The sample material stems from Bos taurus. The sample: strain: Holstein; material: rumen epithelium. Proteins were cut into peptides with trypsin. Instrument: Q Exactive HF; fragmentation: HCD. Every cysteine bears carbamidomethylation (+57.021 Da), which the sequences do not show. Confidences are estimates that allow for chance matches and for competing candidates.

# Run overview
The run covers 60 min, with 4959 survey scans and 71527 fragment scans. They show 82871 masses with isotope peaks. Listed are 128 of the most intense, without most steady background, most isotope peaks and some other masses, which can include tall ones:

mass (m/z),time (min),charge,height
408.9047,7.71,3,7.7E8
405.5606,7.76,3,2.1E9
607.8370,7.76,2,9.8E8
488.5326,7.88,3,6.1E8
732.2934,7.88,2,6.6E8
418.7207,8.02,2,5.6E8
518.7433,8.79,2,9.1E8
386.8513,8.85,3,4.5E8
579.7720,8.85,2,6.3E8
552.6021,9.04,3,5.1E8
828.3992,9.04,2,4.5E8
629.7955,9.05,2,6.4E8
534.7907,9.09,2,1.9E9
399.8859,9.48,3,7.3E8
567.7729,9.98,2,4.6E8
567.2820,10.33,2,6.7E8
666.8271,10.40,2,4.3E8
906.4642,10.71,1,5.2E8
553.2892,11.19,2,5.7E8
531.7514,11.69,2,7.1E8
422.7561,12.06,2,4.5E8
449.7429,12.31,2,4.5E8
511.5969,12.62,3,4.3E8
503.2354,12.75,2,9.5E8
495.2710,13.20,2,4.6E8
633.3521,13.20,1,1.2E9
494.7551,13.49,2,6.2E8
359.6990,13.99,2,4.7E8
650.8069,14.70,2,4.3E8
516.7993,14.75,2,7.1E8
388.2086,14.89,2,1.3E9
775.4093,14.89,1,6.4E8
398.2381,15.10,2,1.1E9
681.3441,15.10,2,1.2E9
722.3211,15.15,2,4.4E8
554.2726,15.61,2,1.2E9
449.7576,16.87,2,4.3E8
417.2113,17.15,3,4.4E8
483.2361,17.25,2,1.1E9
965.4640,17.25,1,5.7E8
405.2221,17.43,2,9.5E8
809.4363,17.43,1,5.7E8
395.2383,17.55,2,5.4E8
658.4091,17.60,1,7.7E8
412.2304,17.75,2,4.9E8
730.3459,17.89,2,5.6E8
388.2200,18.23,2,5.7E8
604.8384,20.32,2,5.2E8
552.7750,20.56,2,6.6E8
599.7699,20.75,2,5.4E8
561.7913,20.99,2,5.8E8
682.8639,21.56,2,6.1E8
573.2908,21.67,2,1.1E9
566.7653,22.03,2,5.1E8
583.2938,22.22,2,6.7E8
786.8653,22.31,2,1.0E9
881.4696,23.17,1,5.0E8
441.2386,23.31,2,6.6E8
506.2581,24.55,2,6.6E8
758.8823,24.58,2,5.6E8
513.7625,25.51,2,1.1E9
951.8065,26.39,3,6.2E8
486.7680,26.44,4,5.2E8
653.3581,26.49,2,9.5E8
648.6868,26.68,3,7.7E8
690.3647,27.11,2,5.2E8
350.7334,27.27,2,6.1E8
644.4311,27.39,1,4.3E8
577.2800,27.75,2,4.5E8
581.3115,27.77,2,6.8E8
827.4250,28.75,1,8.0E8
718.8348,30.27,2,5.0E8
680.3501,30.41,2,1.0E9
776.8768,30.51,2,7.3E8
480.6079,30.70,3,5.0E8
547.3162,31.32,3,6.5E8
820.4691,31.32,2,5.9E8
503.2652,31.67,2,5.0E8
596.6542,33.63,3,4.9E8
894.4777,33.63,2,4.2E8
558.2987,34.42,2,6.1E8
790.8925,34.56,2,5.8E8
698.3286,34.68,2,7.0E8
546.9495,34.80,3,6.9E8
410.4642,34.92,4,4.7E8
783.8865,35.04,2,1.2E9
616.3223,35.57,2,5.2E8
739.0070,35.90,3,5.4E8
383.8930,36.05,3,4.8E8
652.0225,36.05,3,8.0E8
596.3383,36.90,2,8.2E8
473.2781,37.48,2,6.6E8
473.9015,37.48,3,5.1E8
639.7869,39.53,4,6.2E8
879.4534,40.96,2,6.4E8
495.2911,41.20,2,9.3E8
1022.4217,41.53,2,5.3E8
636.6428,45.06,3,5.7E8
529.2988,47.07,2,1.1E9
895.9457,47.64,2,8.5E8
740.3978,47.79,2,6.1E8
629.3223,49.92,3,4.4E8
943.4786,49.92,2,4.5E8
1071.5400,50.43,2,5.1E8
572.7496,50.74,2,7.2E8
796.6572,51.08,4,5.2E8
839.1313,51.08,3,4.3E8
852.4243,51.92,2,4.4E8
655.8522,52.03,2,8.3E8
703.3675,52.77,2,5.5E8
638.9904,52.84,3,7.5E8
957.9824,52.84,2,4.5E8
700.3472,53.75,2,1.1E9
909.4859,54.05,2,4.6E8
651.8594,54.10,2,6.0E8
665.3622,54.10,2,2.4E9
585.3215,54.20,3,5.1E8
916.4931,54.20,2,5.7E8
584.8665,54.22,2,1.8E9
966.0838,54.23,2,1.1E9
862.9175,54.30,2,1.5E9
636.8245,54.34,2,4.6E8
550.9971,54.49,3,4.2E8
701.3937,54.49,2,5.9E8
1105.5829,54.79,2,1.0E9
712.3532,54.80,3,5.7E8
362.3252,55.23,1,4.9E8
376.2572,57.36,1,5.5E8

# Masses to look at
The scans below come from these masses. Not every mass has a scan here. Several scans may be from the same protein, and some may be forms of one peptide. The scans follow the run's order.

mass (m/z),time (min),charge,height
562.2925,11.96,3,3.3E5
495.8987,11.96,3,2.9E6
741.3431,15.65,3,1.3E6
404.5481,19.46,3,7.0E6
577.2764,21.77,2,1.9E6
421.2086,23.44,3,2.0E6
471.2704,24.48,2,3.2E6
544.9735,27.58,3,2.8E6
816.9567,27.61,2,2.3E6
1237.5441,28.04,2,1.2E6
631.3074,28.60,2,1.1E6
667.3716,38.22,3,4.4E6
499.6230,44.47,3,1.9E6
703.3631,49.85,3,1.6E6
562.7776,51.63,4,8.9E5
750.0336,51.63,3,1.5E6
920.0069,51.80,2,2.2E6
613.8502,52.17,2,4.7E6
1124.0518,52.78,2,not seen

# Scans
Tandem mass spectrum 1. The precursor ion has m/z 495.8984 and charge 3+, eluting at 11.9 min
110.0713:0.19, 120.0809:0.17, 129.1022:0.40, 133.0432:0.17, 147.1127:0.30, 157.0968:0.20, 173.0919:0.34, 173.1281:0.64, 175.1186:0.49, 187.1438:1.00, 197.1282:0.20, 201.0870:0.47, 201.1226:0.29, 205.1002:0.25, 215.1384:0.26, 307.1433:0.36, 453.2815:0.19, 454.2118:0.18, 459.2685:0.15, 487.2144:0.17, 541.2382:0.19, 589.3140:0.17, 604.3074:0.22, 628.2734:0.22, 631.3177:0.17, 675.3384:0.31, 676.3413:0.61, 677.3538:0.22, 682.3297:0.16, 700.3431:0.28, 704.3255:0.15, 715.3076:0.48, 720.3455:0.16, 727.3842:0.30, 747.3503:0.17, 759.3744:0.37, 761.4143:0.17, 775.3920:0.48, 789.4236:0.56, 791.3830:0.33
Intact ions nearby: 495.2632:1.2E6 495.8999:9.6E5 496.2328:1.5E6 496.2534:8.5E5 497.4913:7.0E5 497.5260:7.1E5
Candidates, best first:
1. KPQVCSASSSFCK	0.99
From: Lymphocyte antigen 6D (LY6D, Q148C3)
Matched peaks: y1 at 147.1127, y2 at 307.1433, y3 at 454.2118, y4 at 541.2382, y5 at 628.2734, y6 at 715.3076, b4 at 453.2815, b6 at 700.3431, y1-H2O at 129.1022, b6-H2O at 682.3297, imm(F) at 120.0809, imm(C(cam)) at 133.0432

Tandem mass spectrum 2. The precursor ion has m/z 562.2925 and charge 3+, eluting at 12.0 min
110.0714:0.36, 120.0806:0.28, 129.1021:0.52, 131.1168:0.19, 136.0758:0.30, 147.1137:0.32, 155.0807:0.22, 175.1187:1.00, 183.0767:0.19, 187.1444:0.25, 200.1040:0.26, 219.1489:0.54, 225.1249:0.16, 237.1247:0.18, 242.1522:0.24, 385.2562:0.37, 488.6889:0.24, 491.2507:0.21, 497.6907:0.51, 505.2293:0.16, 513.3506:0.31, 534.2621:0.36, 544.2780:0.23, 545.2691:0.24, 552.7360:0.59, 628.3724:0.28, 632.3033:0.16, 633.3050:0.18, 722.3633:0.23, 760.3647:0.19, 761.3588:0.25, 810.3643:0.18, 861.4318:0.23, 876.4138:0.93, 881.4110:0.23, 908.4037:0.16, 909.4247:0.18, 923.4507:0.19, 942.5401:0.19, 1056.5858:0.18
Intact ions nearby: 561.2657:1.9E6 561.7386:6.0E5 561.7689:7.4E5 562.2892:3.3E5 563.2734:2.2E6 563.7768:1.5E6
Candidates, best first:
1. IQDGSQNTNVDKPLR	0.99
From: Far upstream element-binding protein 2 (KHSRP, A0A3Q1NE05)
Matched peaks: y1 at 175.1187, y3 at 385.2562, y4 at 513.3506, y5 at 628.3724, y8 at 942.5401, y9 at 1056.5858, y13++ at 722.3633, b2 at 242.1522, b2-NH3 at 225.1249

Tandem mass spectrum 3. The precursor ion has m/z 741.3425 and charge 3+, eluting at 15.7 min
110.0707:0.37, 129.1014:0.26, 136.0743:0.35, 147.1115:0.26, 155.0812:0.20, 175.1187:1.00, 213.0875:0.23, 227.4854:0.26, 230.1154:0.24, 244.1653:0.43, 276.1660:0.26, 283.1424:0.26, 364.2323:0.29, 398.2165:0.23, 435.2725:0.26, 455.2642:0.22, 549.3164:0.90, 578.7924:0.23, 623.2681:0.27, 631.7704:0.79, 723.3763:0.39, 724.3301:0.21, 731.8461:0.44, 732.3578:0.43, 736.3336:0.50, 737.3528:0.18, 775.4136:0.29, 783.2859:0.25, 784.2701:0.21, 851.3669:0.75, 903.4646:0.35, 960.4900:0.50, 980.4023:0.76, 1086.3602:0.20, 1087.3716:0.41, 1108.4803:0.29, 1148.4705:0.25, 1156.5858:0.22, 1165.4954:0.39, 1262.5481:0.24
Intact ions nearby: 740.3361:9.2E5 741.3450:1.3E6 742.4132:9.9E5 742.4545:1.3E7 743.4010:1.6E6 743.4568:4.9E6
Candidates, best first:
1. ILHANPEQGPGQEDSNCVTR	0.99
From: ferroxidase (CP, A0A3Q1NJB1)
Matched peaks: y1 at 175.1187, y2 at 276.1660, y6 at 736.3336, y7 at 851.3669, y8 at 980.4023, y9 at 1108.4803, y10 at 1165.4954, y11 at 1262.5481, y11++ at 631.7704, b3 at 364.2323, b4 at 435.2725, b5 at 549.3164, b7 at 775.4136, b8 at 903.4646, b9 at 960.4900, y10-NH3 at 1148.4705, y11-NH3++ at 623.2681, int. GP at 155.0812, int. ANP at 283.1424, imm(H) at 110.0707

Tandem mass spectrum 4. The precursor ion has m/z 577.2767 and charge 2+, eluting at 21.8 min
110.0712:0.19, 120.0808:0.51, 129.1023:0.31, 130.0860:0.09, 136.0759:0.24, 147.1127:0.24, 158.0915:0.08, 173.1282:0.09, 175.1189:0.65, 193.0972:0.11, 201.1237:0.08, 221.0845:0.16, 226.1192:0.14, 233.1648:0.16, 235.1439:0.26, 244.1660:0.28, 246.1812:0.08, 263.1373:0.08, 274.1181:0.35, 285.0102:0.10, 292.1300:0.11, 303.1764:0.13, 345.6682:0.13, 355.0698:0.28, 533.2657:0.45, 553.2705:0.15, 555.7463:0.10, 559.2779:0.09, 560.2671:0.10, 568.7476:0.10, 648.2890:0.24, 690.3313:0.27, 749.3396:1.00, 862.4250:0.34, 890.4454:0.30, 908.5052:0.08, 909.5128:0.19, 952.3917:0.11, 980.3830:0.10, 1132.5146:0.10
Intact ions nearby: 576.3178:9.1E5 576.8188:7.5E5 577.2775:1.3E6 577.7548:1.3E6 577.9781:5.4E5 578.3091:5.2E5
Candidates, best first:
1. GSFITDTEQR	0.99
From: Alpha-methylacyl-CoA racemase (AMACR, Q148I9)
Matched peaks: y1 at 175.1189, y2 at 303.1764, y4 at 533.2657, y5 at 648.2890, y6 at 749.3396, y7 at 862.4250, b3 at 292.1300, y1-NH3 at 158.0915, b3-H2O at 274.1181, imm(F) at 120.0808

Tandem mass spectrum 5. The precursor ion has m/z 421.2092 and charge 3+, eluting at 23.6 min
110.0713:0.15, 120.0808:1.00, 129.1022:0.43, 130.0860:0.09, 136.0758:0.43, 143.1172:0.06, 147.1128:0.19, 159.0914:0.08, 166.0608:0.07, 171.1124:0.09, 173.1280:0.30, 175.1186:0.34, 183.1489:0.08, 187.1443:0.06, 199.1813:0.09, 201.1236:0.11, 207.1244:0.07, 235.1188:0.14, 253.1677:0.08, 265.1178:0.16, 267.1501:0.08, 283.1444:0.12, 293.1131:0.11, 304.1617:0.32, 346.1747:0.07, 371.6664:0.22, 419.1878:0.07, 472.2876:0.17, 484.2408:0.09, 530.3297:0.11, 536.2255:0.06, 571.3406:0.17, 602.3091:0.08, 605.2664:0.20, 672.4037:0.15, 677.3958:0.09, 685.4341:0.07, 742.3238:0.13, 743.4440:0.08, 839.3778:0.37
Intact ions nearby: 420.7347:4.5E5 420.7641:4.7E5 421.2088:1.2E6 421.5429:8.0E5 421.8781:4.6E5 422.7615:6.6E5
Candidates, best first:
1. FFKPHWDER	0.99
From: Serpin H1 (SERPINH1, Q2KJH6)
Matched peaks: y1 at 175.1186, y2 at 304.1617, y3 at 419.1878, y4 at 605.2664, y5 at 742.3238, y5++ at 371.6664, y6 at 839.3778, y7++ at 484.2408, a2 at 267.1501, int. PH-CO at 207.1244, int. PH at 235.1188, int. PHWD at 536.2255, imm(H) at 110.0713, imm(F) at 120.0808, imm(W) at 159.0914

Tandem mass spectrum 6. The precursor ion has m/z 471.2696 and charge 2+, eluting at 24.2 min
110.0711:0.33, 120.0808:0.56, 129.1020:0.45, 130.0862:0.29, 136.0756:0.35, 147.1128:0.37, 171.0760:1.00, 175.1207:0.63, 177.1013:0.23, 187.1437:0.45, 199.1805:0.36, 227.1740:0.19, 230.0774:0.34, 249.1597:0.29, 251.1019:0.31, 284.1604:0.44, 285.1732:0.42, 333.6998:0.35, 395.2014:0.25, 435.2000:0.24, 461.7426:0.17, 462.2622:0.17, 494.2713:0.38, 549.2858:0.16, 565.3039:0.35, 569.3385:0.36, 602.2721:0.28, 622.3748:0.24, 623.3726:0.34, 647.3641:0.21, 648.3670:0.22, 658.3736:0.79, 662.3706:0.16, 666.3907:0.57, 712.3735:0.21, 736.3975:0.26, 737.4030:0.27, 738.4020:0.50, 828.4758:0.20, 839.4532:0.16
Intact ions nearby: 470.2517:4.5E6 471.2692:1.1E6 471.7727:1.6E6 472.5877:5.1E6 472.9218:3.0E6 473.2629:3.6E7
Candidates, best first:
1. LLLPDNEK	0.98
From: Inositol polyphosphate-5-phosphatase F (INPP5F, F1MCQ6)
Matched peaks: y1 at 147.1128, y5 at 602.2721, b2 at 227.1740, b6 at 666.3907, y1-H2O at 129.1020, y1-NH3 at 130.0862, b6-H2O at 648.3670, a2 at 199.1805, precursor-H2O++ at 462.2622

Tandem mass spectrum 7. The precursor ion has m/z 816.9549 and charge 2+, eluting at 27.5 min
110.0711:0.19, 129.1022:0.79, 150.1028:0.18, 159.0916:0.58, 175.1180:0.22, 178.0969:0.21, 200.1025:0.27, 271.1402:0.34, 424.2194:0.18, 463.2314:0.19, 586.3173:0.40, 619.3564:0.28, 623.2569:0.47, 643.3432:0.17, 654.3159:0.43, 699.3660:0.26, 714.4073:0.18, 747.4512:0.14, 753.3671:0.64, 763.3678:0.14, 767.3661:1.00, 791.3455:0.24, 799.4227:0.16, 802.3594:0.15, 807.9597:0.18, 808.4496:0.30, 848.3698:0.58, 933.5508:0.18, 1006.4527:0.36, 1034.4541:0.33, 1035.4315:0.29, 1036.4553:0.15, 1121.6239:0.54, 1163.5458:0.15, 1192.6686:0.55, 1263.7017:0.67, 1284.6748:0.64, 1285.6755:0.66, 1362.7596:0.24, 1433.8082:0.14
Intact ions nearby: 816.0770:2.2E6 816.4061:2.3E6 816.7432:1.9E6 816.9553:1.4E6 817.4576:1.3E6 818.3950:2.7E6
Candidates, best first:
1. QAAVAASTSVKPIFSR	0.99
From: NADH dehydrogenase [ubiquinone] 1 alpha subcomplex subunit 6 (NDUFA6, Q02366)
Matched peaks: y1 at 175.1180, y5 at 619.3564, y6 at 747.4512, y8 at 933.5508, y10 at 1121.6239, y11 at 1192.6686, y12 at 1263.7017, y13 at 1362.7596, y14 at 1433.8082, b2 at 200.1025, b3 at 271.1402, b5-NH3 at 424.2194, precursor-H2O++ at 807.9597, precursor-NH3++ at 808.4496

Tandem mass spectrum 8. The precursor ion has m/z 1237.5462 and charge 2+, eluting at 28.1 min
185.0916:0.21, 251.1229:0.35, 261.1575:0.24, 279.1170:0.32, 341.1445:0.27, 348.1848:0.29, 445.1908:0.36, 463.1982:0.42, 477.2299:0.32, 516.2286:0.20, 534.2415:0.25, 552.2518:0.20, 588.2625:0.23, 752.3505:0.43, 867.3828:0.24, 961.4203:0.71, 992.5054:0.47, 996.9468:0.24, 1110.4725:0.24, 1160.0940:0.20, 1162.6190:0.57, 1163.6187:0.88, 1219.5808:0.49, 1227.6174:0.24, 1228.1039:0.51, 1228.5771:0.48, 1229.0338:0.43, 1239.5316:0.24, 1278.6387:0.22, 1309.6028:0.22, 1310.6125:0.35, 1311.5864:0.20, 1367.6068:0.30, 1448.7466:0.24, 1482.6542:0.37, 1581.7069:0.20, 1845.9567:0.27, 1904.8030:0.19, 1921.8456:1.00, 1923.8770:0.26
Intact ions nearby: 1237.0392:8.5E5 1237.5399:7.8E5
Candidates, best first:
1. MFTTAPDQVDKENEDFQESNK at M+1	0.99
From: ferroxidase (CP, A0A3Q1NJB1)
Matched peaks: y2 at 261.1575, y3 at 348.1848, y4 at 477.2299, y6 at 752.3505, y7 at 867.3828, y9 at 1110.4725, y10 at 1239.5316, y11 at 1367.6068, y12 at 1482.6542, y13 at 1581.7069, y16 at 1921.8456, y16++ at 961.4203, y17++ at 996.9468, b2 at 279.1170, b5 at 552.2518, y5-NH3 at 588.2625, y16-NH3 at 1904.8030, b4-H2O at 463.1982, b5-H2O at 534.2415, a2 at 251.1229, int. PDQ at 341.1445

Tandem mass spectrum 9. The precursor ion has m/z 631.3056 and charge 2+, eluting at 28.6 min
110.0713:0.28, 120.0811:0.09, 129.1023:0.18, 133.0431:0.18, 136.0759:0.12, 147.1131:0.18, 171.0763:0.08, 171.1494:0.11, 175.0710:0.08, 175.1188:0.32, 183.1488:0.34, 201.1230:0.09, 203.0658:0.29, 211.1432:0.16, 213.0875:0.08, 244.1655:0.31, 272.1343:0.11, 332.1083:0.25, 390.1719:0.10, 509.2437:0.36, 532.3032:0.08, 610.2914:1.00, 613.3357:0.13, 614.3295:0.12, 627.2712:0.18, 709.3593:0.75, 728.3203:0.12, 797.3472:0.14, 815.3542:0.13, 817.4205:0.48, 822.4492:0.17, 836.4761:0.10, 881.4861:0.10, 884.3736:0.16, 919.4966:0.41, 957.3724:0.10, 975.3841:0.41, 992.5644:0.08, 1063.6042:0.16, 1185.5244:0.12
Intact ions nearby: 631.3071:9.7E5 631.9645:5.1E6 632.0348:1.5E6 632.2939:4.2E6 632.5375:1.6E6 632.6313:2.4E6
Candidates, best first:
1. SDELPNQLSMK	0.90
From: Alpha-methylacyl-CoA racemase (AMACR, Q148I9)
Matched peaks: y1 at 147.1131, y7 at 817.4205, b2 at 203.0658, b3 at 332.1083, y1-H2O at 129.1023, a2 at 175.0710

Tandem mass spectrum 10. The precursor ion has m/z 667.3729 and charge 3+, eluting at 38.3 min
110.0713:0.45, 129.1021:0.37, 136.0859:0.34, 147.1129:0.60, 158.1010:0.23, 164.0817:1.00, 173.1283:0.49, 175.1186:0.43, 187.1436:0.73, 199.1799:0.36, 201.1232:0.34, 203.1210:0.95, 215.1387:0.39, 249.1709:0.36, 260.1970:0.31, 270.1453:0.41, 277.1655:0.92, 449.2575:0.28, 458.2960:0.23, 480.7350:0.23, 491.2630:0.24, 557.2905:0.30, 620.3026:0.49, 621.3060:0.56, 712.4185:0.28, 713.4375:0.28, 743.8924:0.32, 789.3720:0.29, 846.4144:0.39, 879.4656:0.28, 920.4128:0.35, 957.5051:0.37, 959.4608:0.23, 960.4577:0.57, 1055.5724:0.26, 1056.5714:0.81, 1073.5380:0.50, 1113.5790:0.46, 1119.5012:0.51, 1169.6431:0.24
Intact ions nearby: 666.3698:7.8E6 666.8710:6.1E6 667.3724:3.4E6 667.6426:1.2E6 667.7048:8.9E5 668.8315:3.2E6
Candidates, best first:
1. LSSLIIIM(ox)PHHVEPLER	0.90
From: Serpin H1 (SERPINH1, Q2KJH6)
Matched peaks: y1 at 175.1186, y7 at 879.4656, y9 at 1113.5790, y9++ at 557.2905, y12++ at 743.8924, b2 at 201.1232, b3-H2O at 270.1453, a2 at 173.1283, imm(H) at 110.0713

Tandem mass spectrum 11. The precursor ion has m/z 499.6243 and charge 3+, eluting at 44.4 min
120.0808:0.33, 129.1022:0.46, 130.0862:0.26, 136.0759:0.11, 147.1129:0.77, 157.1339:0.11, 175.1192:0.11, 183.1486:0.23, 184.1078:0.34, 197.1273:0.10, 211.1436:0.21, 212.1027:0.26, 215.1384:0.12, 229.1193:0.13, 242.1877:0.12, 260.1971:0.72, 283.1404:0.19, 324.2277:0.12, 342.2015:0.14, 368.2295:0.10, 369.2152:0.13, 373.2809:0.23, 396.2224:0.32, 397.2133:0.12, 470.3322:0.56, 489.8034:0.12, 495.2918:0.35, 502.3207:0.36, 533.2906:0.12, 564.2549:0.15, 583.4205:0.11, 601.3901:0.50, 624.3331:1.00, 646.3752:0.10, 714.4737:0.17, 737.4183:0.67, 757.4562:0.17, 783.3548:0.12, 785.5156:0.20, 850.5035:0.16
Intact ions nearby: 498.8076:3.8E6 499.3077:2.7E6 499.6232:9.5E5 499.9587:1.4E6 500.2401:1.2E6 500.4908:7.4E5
Candidates, best first:
1. ELKEN(deam)GELLPILK	0.75
2. something else	0.25
From: Glutaredoxin-3 (GLRX3, Q58DA7), if the peptide is right
Matched peaks: y1 at 147.1129, y2 at 260.1971, y3 at 373.2809, y4 at 470.3322, y5 at 583.4205, y1-H2O at 129.1022, y1-NH3 at 130.0862, y2-H2O at 242.1877, b7-H2O at 783.3548, a2 at 215.1384, int. LLP at 324.2277

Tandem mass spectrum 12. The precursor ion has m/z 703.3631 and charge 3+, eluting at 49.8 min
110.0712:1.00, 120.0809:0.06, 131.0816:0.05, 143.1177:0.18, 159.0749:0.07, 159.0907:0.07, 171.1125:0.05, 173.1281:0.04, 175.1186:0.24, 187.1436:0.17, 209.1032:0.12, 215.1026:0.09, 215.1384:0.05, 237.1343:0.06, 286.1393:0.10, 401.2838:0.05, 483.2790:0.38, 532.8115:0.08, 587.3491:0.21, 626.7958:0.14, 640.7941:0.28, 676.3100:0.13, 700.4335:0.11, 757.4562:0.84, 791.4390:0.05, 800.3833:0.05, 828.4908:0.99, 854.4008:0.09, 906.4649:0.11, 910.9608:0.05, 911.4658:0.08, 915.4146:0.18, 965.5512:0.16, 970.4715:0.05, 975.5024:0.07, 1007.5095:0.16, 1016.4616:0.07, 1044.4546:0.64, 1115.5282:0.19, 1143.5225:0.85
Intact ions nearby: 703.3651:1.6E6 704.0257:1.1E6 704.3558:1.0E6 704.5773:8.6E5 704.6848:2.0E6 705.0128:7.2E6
Candidates, best first:
1. SAEQLRDDEVHAGLGELLR	0.99
From: Serpin H1 (SERPINH1, Q2KJH6)
Matched peaks: y1 at 175.1186, y3 at 401.2838, y5 at 587.3491, y6 at 700.4335, y7 at 757.4562, y8 at 828.4908, y9 at 965.5512, y9++ at 483.2790, y10++ at 532.8115, y17++ at 975.5024, b2 at 159.0749, b7 at 800.3833, b8 at 915.4146, b9 at 1044.4546, b10 at 1143.5225, b11++ at 640.7941, b12++ at 676.3100, b16++ at 854.4008, a2 at 131.0816, a9 at 1016.4616, a10 at 1115.5282, int. GL-CO at 143.1177, int. GL at 171.1125, int. HA at 209.1032, int. VH at 237.1343, imm(H) at 110.0712

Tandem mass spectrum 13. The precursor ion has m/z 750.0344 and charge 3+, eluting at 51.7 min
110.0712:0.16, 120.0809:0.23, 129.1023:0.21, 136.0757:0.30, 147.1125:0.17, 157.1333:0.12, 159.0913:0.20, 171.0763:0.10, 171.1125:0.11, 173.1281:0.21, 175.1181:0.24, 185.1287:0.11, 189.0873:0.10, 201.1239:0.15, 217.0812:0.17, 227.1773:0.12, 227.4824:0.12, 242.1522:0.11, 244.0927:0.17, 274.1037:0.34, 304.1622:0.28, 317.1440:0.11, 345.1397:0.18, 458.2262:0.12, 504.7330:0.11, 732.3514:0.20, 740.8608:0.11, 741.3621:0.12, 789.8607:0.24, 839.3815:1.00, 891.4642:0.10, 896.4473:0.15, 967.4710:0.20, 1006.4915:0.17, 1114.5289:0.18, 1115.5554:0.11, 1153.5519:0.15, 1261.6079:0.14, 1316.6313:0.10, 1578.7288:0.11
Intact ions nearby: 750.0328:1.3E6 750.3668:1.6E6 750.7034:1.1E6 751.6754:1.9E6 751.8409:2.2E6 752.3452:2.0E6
Against scan 5, this peptide measures about 986.48 Da heavier. Shared peaks include scan 5's y1, y2 and y6.
Candidates, best first:
1. TDGALLVN(deam)AMFFKPHWDER	0.98
From: Serpin H1 (SERPINH1, Q2KJH6)
Matched peaks: y1 at 175.1181, y2 at 304.1622, y6 at 839.3815, y7 at 967.4710, y8 at 1114.5289, y9 at 1261.6079, y11++ at 732.3514, y12 at 1578.7288, y12++ at 789.8607, b2 at 217.0812, b3 at 274.1037, b4 at 345.1397, b5 at 458.2262, a2 at 189.0873, a4 at 317.1440, int. AL-CO at 157.1333, int. AL at 185.1287, int. LL at 227.1773, int. DGA at 244.0927, imm(H) at 110.0712, imm(F) at 120.0809, imm(W) at 159.0913

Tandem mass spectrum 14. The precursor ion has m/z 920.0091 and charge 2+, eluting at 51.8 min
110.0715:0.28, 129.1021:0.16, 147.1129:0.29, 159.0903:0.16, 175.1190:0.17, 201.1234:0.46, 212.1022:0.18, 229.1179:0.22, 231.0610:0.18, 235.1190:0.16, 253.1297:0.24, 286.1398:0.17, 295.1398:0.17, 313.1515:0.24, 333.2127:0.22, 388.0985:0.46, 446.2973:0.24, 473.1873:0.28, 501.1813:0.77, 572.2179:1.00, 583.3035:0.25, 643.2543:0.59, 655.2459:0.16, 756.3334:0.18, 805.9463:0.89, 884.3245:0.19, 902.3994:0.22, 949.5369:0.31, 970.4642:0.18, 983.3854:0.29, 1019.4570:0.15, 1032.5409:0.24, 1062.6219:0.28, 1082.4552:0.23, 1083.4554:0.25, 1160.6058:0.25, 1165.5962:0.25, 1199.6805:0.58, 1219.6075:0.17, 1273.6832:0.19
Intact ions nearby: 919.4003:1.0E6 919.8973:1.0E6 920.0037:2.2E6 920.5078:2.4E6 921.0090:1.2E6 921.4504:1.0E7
Candidates, best first:
1. EVPNTVHLFQLDISVK	0.99
From: NADH dehydrogenase [ubiquinone] 1 alpha subcomplex subunit 6 (NDUFA6, Q02366)
Matched peaks: y1 at 147.1129, y3 at 333.2127, y4 at 446.2973, y8 at 949.5369, y9 at 1062.6219, y10 at 1199.6805, y14++ at 805.9463, b2 at 229.1179, b10 at 1165.5962, b10++ at 583.3035, y1-H2O at 129.1021, a2 at 201.1234, int. PNT-H2O at 295.1398, int. PNT at 313.1515, imm(H) at 110.0715

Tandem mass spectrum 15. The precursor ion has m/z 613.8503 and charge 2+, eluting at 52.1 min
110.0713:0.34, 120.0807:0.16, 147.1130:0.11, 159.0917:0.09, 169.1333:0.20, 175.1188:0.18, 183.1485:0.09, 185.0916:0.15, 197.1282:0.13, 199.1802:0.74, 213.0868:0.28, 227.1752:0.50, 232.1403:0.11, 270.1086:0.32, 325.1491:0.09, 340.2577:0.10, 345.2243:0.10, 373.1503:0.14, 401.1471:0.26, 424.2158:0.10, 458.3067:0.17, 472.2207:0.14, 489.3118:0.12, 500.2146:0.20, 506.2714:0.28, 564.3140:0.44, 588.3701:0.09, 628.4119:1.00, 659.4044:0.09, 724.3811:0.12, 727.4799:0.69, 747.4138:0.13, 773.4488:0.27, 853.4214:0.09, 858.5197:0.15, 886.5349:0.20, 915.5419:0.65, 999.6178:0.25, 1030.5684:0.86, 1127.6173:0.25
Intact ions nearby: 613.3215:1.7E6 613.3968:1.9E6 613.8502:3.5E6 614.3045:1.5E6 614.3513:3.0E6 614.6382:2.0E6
Candidates, best first:
1. VPDGMVGLIIGR	0.99
From: Far upstream element-binding protein 2 (KHSRP, A0A3Q1NE05)
Matched peaks: y1 at 175.1188, y2 at 232.1403, y3 at 345.2243, y4 at 458.3067, y6 at 628.4119, y7 at 727.4799, y8 at 858.5197, y9 at 915.5419, y10 at 1030.5684, y11 at 1127.6173, y11++ at 564.3140, b2 at 197.1282, b5 at 500.2146, a2 at 169.1333, a5 at 472.2207, int. PD-CO at 185.0916, int. PD at 213.0868, int. PDG at 270.1086, int. PDGM at 401.1471
Apparently also in the isolation window: LILLNAVALSAK [z=2] - y1 at 147.1130, b2 at 227.1752, b3 at 340.2577, y6 at 588.3701, y7 at 659.4044, y8 at 773.4488, y9 at 886.5349, y10 at 999.6178

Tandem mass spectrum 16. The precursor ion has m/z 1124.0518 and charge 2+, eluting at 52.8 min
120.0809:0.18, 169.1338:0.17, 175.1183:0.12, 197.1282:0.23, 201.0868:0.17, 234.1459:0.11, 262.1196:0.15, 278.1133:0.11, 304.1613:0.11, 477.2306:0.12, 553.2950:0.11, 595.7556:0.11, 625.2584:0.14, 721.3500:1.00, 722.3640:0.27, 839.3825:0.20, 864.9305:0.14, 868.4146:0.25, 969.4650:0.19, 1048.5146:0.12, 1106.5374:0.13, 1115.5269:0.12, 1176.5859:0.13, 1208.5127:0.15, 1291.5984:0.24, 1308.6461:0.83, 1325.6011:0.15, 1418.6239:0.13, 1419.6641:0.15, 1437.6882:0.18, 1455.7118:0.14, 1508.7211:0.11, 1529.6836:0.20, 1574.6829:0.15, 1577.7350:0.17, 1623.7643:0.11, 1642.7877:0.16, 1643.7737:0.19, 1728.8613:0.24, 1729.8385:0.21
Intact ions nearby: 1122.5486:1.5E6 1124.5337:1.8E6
Compared with scan 13, this peptide measures about 0.99 Da lighter. Recurring here: scan 13's y1, y2 and y6. Moved by the same mass: that scan's y12 to 1577.7350.
Candidates, best first:
1. TDGALLVNAMFFKPHWDER	0.60
2. something else	0.40
From: Serpin H1 (SERPINH1, Q2KJH6), if the peptide is right
Matched peaks: y1 at 175.1183, y2 at 304.1613, y6 at 839.3825, y12 at 1577.7350, b6-H2O at 553.2950, b10-NH3 at 969.4650, precursor-NH3++ at 1115.5269, imm(F) at 120.0809
Apparently also in the isolation window: TVIGDHGDEQSSVFGIPVLQDGASEEEINLSK [z=3] - y2 at 234.1459, y9 at 1048.5146, y12 at 1291.5984, b13 at 1325.6011, y13 at 1419.6641, b15 at 1529.6836, y16 at 1728.8613

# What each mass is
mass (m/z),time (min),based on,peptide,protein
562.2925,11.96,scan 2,IQDGSQNTNVDKPLR,KHSRP
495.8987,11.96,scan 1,KPQVCSASSSFCK,LY6D
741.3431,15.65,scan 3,ILHANPEQGPGQEDSNCVTR,ferroxidase (A0A3Q1NJB1)
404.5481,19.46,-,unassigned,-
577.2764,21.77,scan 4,GSFITDTEQR,AMACR
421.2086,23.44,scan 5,FFKPHWDER,SERPINH1
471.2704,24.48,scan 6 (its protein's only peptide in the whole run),LLLPDNEK,INPP5F (rests on one peptide)
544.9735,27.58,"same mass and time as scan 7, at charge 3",QAAVAASTSVKPIFSR,NDUFA6
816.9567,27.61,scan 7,QAAVAASTSVKPIFSR,NDUFA6
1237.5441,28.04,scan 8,MFTTAPDQVDKENEDFQESNK at M+1,ferroxidase (A0A3Q1NJB1)
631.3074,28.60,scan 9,SDELPNQLSMK,AMACR
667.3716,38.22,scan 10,LSSLIIIM(ox)PHHVEPLER,SERPINH1
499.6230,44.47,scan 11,ELKEN(deam)GELLPILK (uncertain),"GLRX3, if the peptide is right"
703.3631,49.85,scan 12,SAEQLRDDEVHAGLGELLR,SERPINH1
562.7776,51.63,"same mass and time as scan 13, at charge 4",TDGALLVN(deam)AMFFKPHWDER,SERPINH1
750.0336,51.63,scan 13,TDGALLVN(deam)AMFFKPHWDER,SERPINH1
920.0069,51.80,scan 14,EVPNTVHLFQLDISVK,NDUFA6
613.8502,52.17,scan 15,VPDGMVGLIIGR,KHSRP
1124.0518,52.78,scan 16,TDGALLVNAMFFKPHWDER (uncertain),"SERPINH1, if the peptide is right"

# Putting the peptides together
- Scans 2 and 15: 2 peptides of Far upstream element-binding protein 2 (KHSRP, A0A3Q1NE05). These scans cover residues 154-165 and 273-287 of its 714 residues.
- Scans 3 and 8: 2 peptides of ferroxidase (CP, A0A3Q1NJB1). These scans cover residues 158-177 and 594-614 of its 1060 residues.
- Scans 4 and 9: 2 peptides of Alpha-methylacyl-CoA racemase (AMACR, Q148I9). These scans cover residues 251-261 and 312-321 of its 381 residues.
- Scans 5, 10, 12 and 13: 4 peptides of Serpin H1 (SERPINH1, Q2KJH6). These scans cover residues 98-116, 195-213 and 264-280 of its 418 residues. Scan 16 may belong here too.
- Scans 7 and 14: 2 peptides of NADH dehydrogenase [ubiquinone] 1 alpha subcomplex subunit 6 (NDUFA6, Q02366). These scans cover residues 8-23 and 42-57 of its 128 residues.